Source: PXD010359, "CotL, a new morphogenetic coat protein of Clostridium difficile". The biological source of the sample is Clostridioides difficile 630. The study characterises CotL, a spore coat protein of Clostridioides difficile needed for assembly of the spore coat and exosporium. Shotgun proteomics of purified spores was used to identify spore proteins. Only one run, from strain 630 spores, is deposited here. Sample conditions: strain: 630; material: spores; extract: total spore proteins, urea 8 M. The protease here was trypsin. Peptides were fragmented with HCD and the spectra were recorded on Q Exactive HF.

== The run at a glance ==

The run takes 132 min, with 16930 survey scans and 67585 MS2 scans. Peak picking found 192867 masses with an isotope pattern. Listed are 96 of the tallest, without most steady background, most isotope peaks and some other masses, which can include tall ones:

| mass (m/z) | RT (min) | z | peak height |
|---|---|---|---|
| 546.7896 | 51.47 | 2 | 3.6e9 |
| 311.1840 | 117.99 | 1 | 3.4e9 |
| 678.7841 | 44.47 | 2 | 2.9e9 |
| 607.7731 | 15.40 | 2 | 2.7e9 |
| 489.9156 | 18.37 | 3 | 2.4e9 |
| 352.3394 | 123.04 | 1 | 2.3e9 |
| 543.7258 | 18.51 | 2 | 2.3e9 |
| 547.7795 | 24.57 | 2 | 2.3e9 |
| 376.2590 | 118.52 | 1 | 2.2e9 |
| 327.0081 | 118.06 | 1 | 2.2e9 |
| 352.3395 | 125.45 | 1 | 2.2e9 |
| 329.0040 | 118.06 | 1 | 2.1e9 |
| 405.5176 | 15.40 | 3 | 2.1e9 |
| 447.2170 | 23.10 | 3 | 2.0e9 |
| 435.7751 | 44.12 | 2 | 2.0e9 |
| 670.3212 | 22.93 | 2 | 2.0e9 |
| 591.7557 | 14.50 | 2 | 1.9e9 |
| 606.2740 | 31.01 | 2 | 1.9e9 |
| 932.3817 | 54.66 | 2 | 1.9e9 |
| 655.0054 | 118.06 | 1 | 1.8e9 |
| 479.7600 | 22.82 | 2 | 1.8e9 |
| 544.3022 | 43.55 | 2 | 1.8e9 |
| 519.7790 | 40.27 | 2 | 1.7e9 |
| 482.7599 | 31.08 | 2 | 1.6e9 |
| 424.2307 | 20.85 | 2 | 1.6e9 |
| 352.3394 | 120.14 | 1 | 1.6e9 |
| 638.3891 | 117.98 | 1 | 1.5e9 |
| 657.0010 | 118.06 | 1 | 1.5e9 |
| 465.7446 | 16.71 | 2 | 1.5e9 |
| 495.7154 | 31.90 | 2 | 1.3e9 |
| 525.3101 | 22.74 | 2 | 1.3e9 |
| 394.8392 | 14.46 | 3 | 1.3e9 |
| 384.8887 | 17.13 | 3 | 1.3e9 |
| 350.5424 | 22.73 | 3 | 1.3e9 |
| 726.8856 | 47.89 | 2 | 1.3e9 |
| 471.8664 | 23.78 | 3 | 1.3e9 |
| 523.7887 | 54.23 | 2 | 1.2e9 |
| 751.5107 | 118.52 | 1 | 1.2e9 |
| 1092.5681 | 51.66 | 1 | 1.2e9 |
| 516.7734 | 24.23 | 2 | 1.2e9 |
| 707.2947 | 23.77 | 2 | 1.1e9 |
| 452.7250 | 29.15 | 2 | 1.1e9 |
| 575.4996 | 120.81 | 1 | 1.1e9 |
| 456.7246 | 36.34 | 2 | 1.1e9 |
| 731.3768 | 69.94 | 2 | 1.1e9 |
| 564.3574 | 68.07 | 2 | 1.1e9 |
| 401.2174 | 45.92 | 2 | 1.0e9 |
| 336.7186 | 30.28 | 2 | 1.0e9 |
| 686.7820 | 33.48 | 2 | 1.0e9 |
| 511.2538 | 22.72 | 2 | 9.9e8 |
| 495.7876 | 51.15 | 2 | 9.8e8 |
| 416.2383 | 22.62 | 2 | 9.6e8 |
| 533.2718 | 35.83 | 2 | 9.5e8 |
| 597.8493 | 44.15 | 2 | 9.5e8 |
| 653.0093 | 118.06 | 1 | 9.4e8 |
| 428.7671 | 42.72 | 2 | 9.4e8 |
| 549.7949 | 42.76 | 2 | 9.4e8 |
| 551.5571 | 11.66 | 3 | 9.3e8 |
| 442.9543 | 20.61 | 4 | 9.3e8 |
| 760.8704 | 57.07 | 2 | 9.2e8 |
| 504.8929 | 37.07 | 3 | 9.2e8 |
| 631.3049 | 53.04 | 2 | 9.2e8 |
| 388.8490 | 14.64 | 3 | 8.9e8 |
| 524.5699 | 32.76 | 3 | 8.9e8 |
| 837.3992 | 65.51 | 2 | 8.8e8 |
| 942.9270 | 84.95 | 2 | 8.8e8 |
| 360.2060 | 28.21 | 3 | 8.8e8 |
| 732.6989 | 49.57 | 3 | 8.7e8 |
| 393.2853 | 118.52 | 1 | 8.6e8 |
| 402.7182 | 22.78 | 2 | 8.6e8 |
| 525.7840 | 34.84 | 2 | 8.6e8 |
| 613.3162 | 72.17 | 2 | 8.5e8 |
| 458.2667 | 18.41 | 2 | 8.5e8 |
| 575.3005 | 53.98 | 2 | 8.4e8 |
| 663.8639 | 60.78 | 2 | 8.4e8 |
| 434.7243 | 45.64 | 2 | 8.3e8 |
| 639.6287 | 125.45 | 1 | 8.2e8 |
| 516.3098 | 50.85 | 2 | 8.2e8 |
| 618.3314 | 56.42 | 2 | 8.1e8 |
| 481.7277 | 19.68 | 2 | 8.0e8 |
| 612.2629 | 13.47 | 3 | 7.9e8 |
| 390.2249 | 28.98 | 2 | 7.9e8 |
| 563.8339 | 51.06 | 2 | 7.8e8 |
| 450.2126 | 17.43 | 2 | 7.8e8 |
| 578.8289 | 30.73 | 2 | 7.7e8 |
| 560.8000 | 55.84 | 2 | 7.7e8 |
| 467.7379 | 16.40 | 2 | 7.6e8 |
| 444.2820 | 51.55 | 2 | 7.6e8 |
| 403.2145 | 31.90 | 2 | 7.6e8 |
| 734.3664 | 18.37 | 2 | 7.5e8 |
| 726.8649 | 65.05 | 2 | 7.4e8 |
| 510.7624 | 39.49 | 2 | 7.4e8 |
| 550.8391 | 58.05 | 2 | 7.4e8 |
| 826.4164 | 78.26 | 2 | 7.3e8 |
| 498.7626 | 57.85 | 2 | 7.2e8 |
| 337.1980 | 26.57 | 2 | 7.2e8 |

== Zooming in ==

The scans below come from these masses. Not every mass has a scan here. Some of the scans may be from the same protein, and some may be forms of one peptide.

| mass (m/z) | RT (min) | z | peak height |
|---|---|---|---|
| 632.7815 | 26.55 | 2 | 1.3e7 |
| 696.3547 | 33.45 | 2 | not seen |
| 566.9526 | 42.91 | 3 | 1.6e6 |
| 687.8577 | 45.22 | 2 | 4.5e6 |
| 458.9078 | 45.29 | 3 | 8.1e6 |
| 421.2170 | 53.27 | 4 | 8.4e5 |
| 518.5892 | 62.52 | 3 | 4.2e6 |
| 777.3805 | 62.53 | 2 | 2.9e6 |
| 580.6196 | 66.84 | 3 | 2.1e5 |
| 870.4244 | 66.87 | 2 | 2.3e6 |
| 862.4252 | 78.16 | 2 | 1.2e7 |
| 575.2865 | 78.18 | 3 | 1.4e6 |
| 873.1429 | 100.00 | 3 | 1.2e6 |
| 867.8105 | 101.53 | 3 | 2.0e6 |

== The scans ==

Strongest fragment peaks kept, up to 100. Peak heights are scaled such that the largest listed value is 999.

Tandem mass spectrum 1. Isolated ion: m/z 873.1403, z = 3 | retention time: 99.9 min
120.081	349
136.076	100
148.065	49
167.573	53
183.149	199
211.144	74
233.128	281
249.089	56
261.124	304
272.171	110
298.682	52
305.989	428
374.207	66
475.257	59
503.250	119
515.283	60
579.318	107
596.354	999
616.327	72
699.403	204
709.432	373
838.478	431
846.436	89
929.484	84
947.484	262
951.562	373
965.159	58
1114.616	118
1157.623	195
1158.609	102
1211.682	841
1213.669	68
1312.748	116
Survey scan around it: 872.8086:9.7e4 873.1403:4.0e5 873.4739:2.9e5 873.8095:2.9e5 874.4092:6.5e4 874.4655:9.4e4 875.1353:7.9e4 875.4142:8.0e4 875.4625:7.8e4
Match: KGDTIALM[Oxidation]TPIFTPYLEIPNLPR picked at isotope +1
Estimated confidence: 99%
Protein: Aminotransferase (CD630_25150, Q182K1)
Peak assignments:
* 596.354 = y5
* 1211.682 = y10
* 838.478 = y7
* 951.562 = y8
* 709.432 = y6
* 120.081 = imm. F
* 261.124 = int. PY
* 233.128 = int. PY-CO
* 947.484 = b9
* 699.403 = b7
* 183.149 = int. PI-CO
* 1157.623 = b11
* 503.250 = int. PYLE
* 1114.616 = y9
* 1312.748 = y11
* 272.171 = y2
* 579.318 = b11 2+
* 136.076 = imm. Y
* 846.436 = b8
* 929.484 = b9-H2O
* 211.144 = int. PI
* 374.207 = int. PYL
* 515.283 = b5
* 475.257 = int. TPYL
* 249.089 = int. M[Oxidation]T
* 298.682 = y5 2+

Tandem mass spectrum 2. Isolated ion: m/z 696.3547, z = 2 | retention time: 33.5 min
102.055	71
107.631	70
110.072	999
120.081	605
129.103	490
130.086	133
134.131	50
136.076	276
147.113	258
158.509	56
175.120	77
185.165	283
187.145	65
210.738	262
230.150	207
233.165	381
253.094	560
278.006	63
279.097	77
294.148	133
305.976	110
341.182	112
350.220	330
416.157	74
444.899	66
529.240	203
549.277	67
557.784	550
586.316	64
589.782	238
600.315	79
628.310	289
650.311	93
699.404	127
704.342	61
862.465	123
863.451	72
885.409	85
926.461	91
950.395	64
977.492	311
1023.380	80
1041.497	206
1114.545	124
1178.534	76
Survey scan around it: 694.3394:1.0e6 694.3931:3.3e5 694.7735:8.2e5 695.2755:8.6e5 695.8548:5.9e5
Match: IVHDYLVQEM[Oxidation]K picked at isotope +1
Estimated confidence: 99%
Protein: Aminotransferase (CD630_25150, Q182K1)
Peak assignments:
* 110.072 = imm. H
* 557.784 = y9-CH4SO 2+
* 129.103 = y1-H2O
* 350.220 = b3
* 977.492 = y8-CH4SO
* 628.310 = b5
* 185.165 = a2
* 136.076 = imm. Y
* 147.113 = y1
* 589.782 = y9 2+
* 230.150 = y2-CH4SO
* 1041.497 = y8
* 529.240 = int. HDYL
* 294.148 = y2
* 130.086 = y1-NH3
* 699.404 = y6-CH4SO
* 862.465 = y7-CH4SO
* 650.311 = y5
* 926.461 = y7
* 600.315 = a5
* 1178.534 = y9
* 416.157 = int. HDY
* 102.055 = imm. E
* 549.277 = b9 2+
* 586.316 = y5-CH4SO

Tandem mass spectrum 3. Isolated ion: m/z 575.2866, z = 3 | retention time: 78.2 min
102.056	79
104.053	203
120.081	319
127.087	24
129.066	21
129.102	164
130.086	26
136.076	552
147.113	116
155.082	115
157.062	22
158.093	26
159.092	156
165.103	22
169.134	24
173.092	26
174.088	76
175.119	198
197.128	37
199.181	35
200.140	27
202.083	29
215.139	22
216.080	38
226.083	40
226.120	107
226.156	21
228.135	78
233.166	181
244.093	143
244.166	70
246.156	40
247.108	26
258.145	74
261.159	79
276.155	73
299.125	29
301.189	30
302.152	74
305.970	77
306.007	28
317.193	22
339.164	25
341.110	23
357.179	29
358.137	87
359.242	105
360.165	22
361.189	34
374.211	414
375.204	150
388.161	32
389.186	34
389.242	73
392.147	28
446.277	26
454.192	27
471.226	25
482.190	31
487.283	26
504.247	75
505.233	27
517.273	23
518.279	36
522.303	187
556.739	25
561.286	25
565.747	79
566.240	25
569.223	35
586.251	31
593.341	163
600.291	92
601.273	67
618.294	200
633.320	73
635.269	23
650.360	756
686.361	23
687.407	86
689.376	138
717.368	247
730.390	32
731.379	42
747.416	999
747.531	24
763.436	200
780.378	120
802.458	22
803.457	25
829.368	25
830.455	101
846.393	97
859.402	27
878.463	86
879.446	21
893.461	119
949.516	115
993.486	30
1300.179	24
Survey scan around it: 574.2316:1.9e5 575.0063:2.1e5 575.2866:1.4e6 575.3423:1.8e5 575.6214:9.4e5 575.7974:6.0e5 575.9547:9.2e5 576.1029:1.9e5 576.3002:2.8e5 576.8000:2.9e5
Match: FINENIDMPGAYLAR
Estimated confidence: 99%
Protein: Aminotransferase (CD630_25150, Q182K1)
Peak assignments:
* 747.416 = y7
* 650.360 = y6
* 136.076 = imm. Y
* 374.211 = y7 2+
* 120.081 = imm. F
* 104.053 = imm. M
* 618.294 = b5
* 175.119 = y1
* 522.303 = y4
* 233.166 = a2
* 593.341 = y5
* 375.204 = b3
* 244.093 = int. NE
* 780.378 = y14-NH3 2+
* 155.082 = int. PG
* 226.120 = int. PGA
* 359.242 = y3
* 846.393 = b7
* 358.137 = int. NEN
* 878.463 = y8
* 261.159 = b2
* 102.056 = imm. E
* 228.135 = int. IN
* 504.247 = b4
* 731.379 = b6
* 246.156 = y2
* 226.083 = int. NE-H2O
* 389.186 = int. PGAY
* 730.390 = y7-NH3
* 993.486 = y9
* 357.179 = int. INE
* 200.140 = int. IN-CO
* 158.093 = y1-NH3
* 829.368 = b7-NH3
* 127.087 = int. PG-CO
* 129.066 = int. GA
Likely interfering peptide: RNPYSVILFDEIEK (3+, m/z 574.97): y1 147.113, y2 276.155, y3 389.242, y4 518.279, b6 717.368, b7 830.455, y7 893.461

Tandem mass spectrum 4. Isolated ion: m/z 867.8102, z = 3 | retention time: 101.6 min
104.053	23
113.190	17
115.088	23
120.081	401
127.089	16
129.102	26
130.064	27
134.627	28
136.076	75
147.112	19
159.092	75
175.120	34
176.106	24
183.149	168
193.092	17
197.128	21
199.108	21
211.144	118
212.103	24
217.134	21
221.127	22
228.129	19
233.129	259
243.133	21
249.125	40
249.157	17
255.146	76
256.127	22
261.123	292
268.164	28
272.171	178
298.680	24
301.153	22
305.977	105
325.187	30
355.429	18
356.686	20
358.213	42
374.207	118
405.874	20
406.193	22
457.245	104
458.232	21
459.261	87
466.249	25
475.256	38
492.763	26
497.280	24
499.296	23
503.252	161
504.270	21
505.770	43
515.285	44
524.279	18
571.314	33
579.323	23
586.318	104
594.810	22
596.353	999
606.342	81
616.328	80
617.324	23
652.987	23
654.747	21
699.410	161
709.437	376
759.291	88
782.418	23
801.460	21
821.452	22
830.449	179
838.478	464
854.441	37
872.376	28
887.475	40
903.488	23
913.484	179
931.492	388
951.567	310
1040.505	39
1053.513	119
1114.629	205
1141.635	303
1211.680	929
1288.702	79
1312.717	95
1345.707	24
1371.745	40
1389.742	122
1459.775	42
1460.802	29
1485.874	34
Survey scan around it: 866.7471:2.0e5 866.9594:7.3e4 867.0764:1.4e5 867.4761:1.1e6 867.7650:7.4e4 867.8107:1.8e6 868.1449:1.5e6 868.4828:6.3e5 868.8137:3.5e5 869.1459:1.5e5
Match: KGDTIALMTPIFTPYLEIPNLPR picked at isotope +1
Estimated confidence: 99%
Protein: Aminotransferase (CD630_25150, Q182K1)
Peak assignments:
* 596.353 = y5
* 1211.680 = y10
* 838.478 = y7
* 120.081 = imm. F
* 931.492 = b9
* 709.437 = y6
* 951.567 = y8
* 1141.635 = b11
* 261.123 = int. PY
* 233.129 = int. PY-CO
* 1114.629 = y9
* 830.449 = b8
* 913.484 = b9-H2O
* 272.171 = y2
* 183.149 = int. PI-CO
* 503.252 = int. PYLE
* 699.410 = b7
* 1389.742 = b13
* 374.207 = int. PYL
* 211.144 = int. PI
* 586.318 = b6
* 457.245 = b9-H2O 2+
* 1312.717 = y11
* 459.261 = int. TPIF
* 606.342 = y10 2+
* 1288.702 = b12
* 255.146 = y2-NH3
* 136.076 = imm. Y
* 515.285 = b5
* 505.770 = b10-H2O 2+
* 1459.775 = y12
* 358.213 = int. PIF
* 249.125 = int. FT
* 1371.745 = b13-H2O
* 475.256 = int. TPYL
* 175.120 = y1
* 571.314 = b11 2+
* 325.187 = int. IPN
* 466.249 = b9 2+
* 298.680 = y5 2+
* 212.103 = int. PN
* 497.280 = b5-H2O
* 579.323 = y5-NH3
* 104.053 = imm. M
* 499.296 = y4
* 301.153 = b3
* 221.127 = int. FT-CO
* 821.452 = y7-NH3
* 243.133 = int. LE
* 199.108 = int. TP
* 193.092 = b4-NH3 2+

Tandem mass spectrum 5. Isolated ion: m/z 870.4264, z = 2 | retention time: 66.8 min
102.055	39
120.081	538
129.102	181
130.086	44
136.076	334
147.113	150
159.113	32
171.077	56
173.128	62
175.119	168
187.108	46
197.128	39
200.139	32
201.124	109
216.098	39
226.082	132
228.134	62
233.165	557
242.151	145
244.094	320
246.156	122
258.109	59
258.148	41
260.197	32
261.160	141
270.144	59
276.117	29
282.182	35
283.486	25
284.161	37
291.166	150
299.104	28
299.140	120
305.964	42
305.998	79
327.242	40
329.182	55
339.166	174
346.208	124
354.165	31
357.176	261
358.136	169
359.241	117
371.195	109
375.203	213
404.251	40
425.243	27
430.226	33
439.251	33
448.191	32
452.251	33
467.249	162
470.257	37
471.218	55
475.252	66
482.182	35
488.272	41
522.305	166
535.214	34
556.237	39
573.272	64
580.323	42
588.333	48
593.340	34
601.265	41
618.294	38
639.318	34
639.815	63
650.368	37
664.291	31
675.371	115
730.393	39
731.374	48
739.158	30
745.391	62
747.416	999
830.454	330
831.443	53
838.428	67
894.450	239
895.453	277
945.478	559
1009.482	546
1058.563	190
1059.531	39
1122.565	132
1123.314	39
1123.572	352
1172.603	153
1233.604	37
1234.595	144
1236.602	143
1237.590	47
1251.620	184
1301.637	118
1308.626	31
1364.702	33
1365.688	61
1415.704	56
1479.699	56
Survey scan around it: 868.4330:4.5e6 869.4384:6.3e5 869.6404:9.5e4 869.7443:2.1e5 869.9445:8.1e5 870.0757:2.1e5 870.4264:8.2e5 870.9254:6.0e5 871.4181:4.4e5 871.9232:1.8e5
Compared with scan 3, this peptide measures about 16.00 Da heavier. Shared peaks include scan 3's b6, y1, y2, y3, y4, y5, y6 and y7. Shifted by that mass: that scan's y8 to 894.450, y9 to 1009.482.
Match: FINENIDM[Oxidation]PGAYLAR
Estimated confidence: 99%
Protein: Aminotransferase (CD630_25150, Q182K1)
Peak assignments:
* 747.416 = y7
* 945.478 = y9-CH4SO
* 233.165 = a2
* 1009.482 = y9
* 120.081 = imm. F
* 136.076 = imm. Y
* 830.454 = y8-CH4SO
* 357.176 = int. INE
* 894.450 = y8
* 375.203 = b3
* 1058.563 = y10-CH4SO
* 339.166 = int. INE-H2O
* 358.136 = int. NEN
* 175.119 = y1
* 522.305 = y4
* 1172.603 = y11-CH4SO
* 1236.602 = y11
* 261.160 = b2
* 1122.565 = y10
* 246.156 = y2
* 359.241 = y3
* 838.428 = parent-CH4SO 2+
* 1479.699 = y13
* 471.218 = int. INEN
* 731.374 = b6
* 601.265 = b5-NH3
* 102.055 = imm. E
* 730.393 = y7-NH3
* 618.294 = b5
* 650.368 = y6
* 593.340 = y5

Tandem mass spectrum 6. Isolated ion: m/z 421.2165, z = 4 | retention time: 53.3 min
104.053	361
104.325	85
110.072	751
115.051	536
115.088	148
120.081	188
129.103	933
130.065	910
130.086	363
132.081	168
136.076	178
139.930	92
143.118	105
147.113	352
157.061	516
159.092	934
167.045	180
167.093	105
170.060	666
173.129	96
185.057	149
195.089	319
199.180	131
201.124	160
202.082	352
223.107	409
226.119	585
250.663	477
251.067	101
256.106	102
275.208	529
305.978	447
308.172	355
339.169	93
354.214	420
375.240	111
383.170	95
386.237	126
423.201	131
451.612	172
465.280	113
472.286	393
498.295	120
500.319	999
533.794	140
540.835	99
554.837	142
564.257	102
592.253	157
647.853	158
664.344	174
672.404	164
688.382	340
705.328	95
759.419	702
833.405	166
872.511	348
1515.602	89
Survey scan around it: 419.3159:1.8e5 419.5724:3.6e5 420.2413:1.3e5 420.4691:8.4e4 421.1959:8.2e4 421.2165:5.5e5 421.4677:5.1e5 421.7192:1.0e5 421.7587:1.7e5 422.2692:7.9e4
Match: SNWDLGHLAGMPQKK
Estimated confidence: 99%
Protein: Aminotransferase (CD630_25150, Q182K1)
Peak assignments:
* 500.319 = y4
* 159.092 = imm. W
* 129.103 = y1-H2O
* 110.072 = imm. H
* 759.419 = y7
* 226.119 = int. PQ
* 275.208 = y2
* 250.663 = y4 2+
* 354.214 = int. PQK
* 130.086 = y1-NH3
* 104.053 = imm. M
* 308.172 = int. LGH
* 147.113 = y1
* 202.082 = b2
* 872.511 = y8
* 688.382 = y6
* 195.089 = int. GH
* 647.853 = y12 2+
* 185.057 = b2-NH3
* 533.794 = y10 2+
* 423.201 = int. DLGH
* 386.237 = y3-NH3
* 167.093 = int. GH-CO

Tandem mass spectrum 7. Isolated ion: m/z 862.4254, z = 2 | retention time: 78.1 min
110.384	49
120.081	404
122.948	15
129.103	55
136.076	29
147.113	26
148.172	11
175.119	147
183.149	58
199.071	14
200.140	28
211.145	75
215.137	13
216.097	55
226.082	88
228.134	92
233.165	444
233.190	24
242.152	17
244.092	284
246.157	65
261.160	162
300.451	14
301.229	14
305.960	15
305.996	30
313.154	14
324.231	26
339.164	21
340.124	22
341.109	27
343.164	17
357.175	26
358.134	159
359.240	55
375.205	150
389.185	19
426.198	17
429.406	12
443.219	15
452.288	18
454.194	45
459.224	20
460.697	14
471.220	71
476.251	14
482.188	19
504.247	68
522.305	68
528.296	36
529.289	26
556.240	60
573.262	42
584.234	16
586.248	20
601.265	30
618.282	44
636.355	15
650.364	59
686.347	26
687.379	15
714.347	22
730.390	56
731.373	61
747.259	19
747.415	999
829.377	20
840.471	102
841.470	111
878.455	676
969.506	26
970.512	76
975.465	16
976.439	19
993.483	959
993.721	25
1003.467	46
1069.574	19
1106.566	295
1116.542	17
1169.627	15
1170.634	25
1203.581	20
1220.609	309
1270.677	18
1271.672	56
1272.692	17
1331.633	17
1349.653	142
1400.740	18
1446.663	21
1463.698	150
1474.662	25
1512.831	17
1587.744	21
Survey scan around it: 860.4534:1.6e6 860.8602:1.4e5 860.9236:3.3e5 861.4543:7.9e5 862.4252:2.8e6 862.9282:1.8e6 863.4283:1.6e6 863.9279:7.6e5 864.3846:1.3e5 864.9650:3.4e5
The same neutral mass as scan 3, at another charge and at about the same time. The peaks in common include scan 3's y1, y2, y3, y4, y6, y7, y8 and y9.
Match: FINENIDMPGAYLAR
Estimated confidence: 99%
Protein: Aminotransferase (CD630_25150, Q182K1)
Peak assignments:
* 747.415 = y7
* 993.483 = y9
* 878.455 = y8
* 233.165 = a2
* 120.081 = imm. F
* 1220.609 = y11
* 1106.566 = y10
* 244.092 = int. NE
* 261.160 = b2
* 358.134 = int. NEN
* 375.205 = b3
* 1463.698 = y13
* 175.119 = y1
* 1349.653 = y12
* 228.134 = int. IN
* 226.082 = int. NE-H2O
* 471.220 = int. INEN
* 504.247 = b4
* 522.305 = y4
* 246.157 = y2
* 731.373 = b6
* 650.364 = y6
* 730.390 = y7-NH3
* 359.240 = y3
* 216.097 = int. NE-CO
* 618.282 = b5
* 601.265 = b5-NH3
* 136.076 = imm. Y
* 200.140 = int. IN-CO
* 357.175 = int. INE
* 714.347 = b6-NH3
* 340.124 = int. NEN-H2O
* 1446.663 = y13-NH3
* 1203.581 = y11-NH3
* 829.377 = b7-NH3
* 389.185 = int. PGAY
* 1331.633 = y12-H2O
* 343.164 = int. NID
* 975.465 = y9-H2O
* 476.251 = a4

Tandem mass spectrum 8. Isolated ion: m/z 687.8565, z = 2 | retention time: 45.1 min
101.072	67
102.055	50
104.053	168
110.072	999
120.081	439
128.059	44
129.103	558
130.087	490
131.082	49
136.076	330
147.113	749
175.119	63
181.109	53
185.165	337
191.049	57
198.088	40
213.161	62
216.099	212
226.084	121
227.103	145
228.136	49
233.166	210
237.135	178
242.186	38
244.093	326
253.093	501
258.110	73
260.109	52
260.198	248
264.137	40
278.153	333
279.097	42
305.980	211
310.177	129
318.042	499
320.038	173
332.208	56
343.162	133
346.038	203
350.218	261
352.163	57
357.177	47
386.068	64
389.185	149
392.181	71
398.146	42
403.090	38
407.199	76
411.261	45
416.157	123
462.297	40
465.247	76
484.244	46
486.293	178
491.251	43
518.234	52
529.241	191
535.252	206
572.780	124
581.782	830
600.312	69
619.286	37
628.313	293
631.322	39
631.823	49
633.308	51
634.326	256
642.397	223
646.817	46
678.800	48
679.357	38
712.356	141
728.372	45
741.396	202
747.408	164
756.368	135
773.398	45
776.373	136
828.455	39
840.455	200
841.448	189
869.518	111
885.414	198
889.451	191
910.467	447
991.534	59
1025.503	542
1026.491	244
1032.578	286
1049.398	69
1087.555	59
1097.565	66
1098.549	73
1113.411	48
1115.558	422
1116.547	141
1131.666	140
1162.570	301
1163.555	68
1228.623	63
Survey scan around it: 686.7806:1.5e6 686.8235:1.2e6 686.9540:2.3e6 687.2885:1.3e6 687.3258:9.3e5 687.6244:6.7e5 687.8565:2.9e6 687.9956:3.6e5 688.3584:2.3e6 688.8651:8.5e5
Match: IVHDYLVQEMK
Estimated confidence: 99%
Protein: Aminotransferase (CD630_25150, Q182K1)
Peak assignments:
* 110.072 = imm. H
* 581.782 = y9 2+
* 147.113 = y1
* 129.103 = y1-H2O
* 1025.503 = y8
* 253.093 = int. HD
* 130.087 = y1-NH3
* 910.467 = y7
* 185.165 = a2
* 278.153 = y2
* 136.076 = imm. Y
* 1162.570 = y9
* 628.313 = b5
* 350.218 = b3
* 634.326 = y5
* 535.252 = y4
* 741.396 = b6
* 840.455 = b7
* 529.241 = int. HDYL
* 237.135 = int. VH
* 104.053 = imm. M
* 747.408 = y6
* 389.185 = y3-H2O
* 572.780 = y9-H2O 2+
* 416.157 = int. HDY
* 407.199 = y3
* 465.247 = b4
* 258.110 = int. QE
* 392.181 = int. DYL
* 600.312 = a5
* 101.072 = imm. Q
* 1097.565 = b9
* 1228.623 = b10
* 213.161 = b2
* 352.163 = int. VHD
* 332.208 = b3-H2O
* 518.234 = y4-NH3
* 102.055 = imm. E
* 631.823 = y10 2+ iso1
* 228.136 = int. VQ
* 357.177 = int. VQE
* 491.251 = int. DYLV
* 279.097 = int. DY
* 631.322 = y10 2+
* 679.357 = parent-NH3 2+

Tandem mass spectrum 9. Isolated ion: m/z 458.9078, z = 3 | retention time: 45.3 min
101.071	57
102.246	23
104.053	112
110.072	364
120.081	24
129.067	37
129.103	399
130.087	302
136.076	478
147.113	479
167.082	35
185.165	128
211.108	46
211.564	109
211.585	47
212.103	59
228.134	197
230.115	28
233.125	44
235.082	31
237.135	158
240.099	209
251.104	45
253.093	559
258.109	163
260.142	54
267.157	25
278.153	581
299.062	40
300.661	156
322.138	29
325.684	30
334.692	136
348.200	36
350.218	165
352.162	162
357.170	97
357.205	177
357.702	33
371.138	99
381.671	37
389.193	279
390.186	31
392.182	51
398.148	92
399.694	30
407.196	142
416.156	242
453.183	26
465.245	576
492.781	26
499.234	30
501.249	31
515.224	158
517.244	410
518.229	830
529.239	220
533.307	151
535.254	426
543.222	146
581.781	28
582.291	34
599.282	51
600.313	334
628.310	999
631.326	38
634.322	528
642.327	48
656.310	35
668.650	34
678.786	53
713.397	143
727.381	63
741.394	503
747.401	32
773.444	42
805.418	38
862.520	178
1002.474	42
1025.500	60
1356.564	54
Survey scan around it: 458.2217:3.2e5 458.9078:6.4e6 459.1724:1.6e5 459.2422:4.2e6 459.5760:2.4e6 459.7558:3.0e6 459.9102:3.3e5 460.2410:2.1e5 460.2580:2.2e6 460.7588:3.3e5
Same neutral mass as scan 8, in a different charge state and at about the same time. Shared peaks include scan 8's y1, y2, y3, y4, y5, y6, y8 and y9 2+.
Match: IVHDYLVQEMK
Estimated confidence: 99%
Protein: Aminotransferase (CD630_25150, Q182K1)
Peak assignments:
* 628.310 = b5
* 518.229 = y4-NH3
* 278.153 = y2
* 465.245 = b4
* 253.093 = int. HD
* 634.322 = y5
* 741.394 = b6
* 147.113 = y1
* 136.076 = imm. Y
* 535.254 = y4
* 517.244 = y4-H2O
* 129.103 = y1-H2O
* 110.072 = imm. H
* 600.313 = a5
* 130.087 = y1-NH3
* 416.156 = int. HDY
* 529.239 = int. HDYL
* 240.099 = int. QE-H2O
* 228.134 = int. VQ
* 350.218 = b3
* 258.109 = int. QE
* 352.162 = int. VHD
* 515.224 = int. VHDY
* 237.135 = int. VH
* 713.397 = a6
* 407.196 = y3
* 185.165 = a2
* 104.053 = imm. M
* 1025.500 = y8
* 101.071 = imm. Q
* 260.142 = y2-H2O
* 392.182 = int. DYL
* 233.125 = b4 2+
* 747.401 = y6
* 230.115 = int. QE-CO
* 581.781 = y9 2+

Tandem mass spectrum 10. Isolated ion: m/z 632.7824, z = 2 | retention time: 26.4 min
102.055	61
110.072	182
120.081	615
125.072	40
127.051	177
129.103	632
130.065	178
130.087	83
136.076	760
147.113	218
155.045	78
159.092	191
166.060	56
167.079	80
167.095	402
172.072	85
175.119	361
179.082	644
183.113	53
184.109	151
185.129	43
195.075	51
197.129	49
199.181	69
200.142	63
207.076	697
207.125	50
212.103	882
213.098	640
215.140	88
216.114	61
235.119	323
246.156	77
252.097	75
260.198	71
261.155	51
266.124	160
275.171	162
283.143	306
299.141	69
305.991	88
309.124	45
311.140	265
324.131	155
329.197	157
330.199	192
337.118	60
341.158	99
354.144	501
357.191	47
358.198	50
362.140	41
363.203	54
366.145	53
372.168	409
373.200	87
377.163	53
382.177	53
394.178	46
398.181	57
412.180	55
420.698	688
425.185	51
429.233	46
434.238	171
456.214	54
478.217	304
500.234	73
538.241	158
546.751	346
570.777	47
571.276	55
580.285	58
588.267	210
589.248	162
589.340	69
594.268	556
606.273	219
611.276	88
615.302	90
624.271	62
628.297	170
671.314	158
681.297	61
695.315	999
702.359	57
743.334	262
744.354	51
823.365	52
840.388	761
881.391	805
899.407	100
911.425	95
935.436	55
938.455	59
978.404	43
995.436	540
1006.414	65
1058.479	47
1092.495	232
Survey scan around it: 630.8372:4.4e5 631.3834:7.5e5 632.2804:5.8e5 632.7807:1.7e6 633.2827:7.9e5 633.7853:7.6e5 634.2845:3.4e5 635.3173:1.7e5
Match: GNPNWTC[Carbamidomethyl]STAR picked at isotope +1
Estimated confidence: 99%
Protein: Aminotransferase (CD630_25150, Q182K1)
Peak assignments:
* 695.315 = y6
* 881.391 = y7
* 594.268 = y5
* 995.436 = y8
* 175.119 = y1
* 546.751 = y9 2+
* 1092.495 = y9
* 159.092 = imm. W
* 434.238 = y4
* 538.241 = y9-NH3 2+
* 329.197 = y3-H2O
* 172.072 = b2
* 155.045 = b2-NH3
* 246.156 = y2
* 252.097 = b3-NH3
* 398.181 = int. PNW
* 366.145 = b4-NH3
* 978.404 = y8-NH3

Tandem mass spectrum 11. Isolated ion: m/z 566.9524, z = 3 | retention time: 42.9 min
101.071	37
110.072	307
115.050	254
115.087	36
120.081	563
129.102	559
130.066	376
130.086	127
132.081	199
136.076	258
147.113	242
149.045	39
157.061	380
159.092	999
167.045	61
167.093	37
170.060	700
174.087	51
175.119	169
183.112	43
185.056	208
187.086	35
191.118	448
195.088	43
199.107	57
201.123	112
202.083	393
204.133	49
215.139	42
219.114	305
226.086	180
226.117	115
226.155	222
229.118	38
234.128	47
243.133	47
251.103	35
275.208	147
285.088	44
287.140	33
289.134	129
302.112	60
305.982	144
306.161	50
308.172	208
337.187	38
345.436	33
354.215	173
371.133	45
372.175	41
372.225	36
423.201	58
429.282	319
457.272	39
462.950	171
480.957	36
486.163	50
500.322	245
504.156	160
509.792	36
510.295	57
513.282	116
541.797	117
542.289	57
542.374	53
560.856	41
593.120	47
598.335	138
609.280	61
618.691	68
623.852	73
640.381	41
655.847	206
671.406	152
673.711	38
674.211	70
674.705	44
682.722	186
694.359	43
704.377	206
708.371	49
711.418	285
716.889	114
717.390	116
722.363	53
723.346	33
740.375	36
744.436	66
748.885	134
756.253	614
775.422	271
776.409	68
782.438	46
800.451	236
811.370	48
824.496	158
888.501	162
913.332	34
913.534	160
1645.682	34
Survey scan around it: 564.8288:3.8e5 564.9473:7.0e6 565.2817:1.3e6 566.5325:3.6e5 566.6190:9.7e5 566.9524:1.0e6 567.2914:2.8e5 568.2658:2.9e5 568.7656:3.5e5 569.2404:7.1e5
Match: SNWDLGHLAGM[Oxidation]PQKK picked at isotope +1
Estimated confidence: 99%
Protein: Aminotransferase (CD630_25150, Q182K1)
Peak assignments:
* 159.092 = imm. W
* 129.102 = y1-H2O
* 202.083 = b2
* 110.072 = imm. H
* 711.418 = y7-CH4SO
* 775.422 = y7
* 500.322 = y4
* 147.113 = y1
* 308.172 = int. LGH
* 185.056 = b2-NH3
* 704.377 = y6
* 655.847 = y12 2+
* 354.215 = int. PQK
* 888.501 = y8
* 824.496 = y8-CH4SO
* 275.208 = y2
* 598.335 = y11 2+
* 748.885 = y13 2+
* 130.086 = y1-NH3
* 541.797 = y10 2+
* 717.390 = y13-CH4SO 2+ iso1
* 513.282 = y9 2+
* 716.889 = y13-CH4SO 2+
* 623.852 = y12-CH4SO 2+
* 423.201 = int. DLGH
* 510.295 = y10-CH4SO 2+ iso1
* 174.087 = a2
* 486.163 = b4-NH3
* 371.133 = b3-NH3
* 640.381 = y6-CH4SO
* 101.071 = imm. Q
* 740.375 = y13-NH3 2+
* 509.792 = y10-CH4SO 2+

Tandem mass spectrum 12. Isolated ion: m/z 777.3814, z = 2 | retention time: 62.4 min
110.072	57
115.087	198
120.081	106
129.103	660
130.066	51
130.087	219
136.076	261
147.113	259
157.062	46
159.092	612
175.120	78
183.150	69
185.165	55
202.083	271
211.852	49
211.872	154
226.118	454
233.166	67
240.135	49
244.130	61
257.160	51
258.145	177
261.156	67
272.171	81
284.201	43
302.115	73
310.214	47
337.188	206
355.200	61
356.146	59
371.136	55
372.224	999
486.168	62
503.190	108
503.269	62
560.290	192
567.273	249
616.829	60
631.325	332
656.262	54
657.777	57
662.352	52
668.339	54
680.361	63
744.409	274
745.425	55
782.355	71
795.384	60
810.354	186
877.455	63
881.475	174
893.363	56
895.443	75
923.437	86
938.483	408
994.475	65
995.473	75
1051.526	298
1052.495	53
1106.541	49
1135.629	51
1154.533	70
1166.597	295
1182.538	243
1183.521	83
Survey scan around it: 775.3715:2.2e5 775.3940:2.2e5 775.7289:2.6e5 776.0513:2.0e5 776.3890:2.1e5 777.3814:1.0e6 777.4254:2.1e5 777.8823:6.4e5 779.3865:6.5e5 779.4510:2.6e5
Compared with scan 6, the neutral mass is about 128.09 Da lighter. The peaks in common include scan 6's b2 and y1. Moved by the same mass: that scan's y4 to 372.224 (y3 here), y6 to 560.290 (y5 here), y7 to 631.325 (y6 here), y8 to 744.409 (y7 here).
Match: SNWDLGHLAGMPQK
Estimated confidence: 99%
Protein: Aminotransferase (CD630_25150, Q182K1)
Peak assignments:
* 372.224 = y3
* 129.103 = y1-H2O
* 159.092 = imm. W
* 226.118 = int. PQ
* 938.483 = y9
* 631.325 = y6
* 1166.597 = y11
* 744.409 = y7
* 202.083 = b2
* 147.113 = y1
* 1182.538 = b11
* 130.087 = y1-NH3
* 560.290 = y5
* 810.354 = b7
* 258.145 = y2-NH3
* 881.475 = y8
* 503.190 = b4
* 923.437 = b8
* 895.443 = a8
* 995.473 = b9 iso1
* 302.115 = int. WD
* 782.355 = a7
* 994.475 = b9
* 503.269 = y4
* 486.168 = b4-NH3
* 355.200 = y3-NH3
* 110.072 = imm. H
* 371.136 = b3-NH3
* 656.262 = b6-NH3
* 257.160 = y2-H2O

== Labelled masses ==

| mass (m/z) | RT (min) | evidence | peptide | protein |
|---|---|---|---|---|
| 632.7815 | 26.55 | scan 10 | GNPNWTC[Carbamidomethyl]STAR picked at isotope +1 | Aminotransferase (Q182K1) |
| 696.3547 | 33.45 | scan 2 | IVHDYLVQEM[Oxidation]K picked at isotope +1 | Aminotransferase (Q182K1) |
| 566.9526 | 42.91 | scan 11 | SNWDLGHLAGM[Oxidation]PQKK picked at isotope +1 | Aminotransferase (Q182K1) |
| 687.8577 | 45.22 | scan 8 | IVHDYLVQEMK | Aminotransferase (Q182K1) |
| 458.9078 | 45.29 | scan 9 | IVHDYLVQEMK | Aminotransferase (Q182K1) |
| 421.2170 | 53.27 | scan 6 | SNWDLGHLAGMPQKK | Aminotransferase (Q182K1) |
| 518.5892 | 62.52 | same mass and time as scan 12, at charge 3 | SNWDLGHLAGMPQK | Aminotransferase (Q182K1) |
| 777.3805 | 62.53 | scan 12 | SNWDLGHLAGMPQK | Aminotransferase (Q182K1) |
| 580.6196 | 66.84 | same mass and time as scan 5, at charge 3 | FINENIDM[Oxidation]PGAYLAR | Aminotransferase (Q182K1) |
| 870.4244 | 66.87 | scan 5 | FINENIDM[Oxidation]PGAYLAR | Aminotransferase (Q182K1) |
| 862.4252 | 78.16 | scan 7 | FINENIDMPGAYLAR | Aminotransferase (Q182K1) |
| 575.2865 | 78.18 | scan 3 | FINENIDMPGAYLAR | Aminotransferase (Q182K1) |
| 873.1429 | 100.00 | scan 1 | KGDTIALM[Oxidation]TPIFTPYLEIPNLPR picked at isotope +1 | Aminotransferase (Q182K1) |
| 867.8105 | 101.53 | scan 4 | KGDTIALMTPIFTPYLEIPNLPR picked at isotope +1 | Aminotransferase (Q182K1) |

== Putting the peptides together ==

- Scans 1, 2, 3, 4, 5, 6, 7, 8, 9, 10, 11 and 12: 6 peptides of Aminotransferase (CD630_25150, Q182K1). These scans cover residues 46-56, 72-86, 95-109, 152-162 and 199-221 of its 542 residues.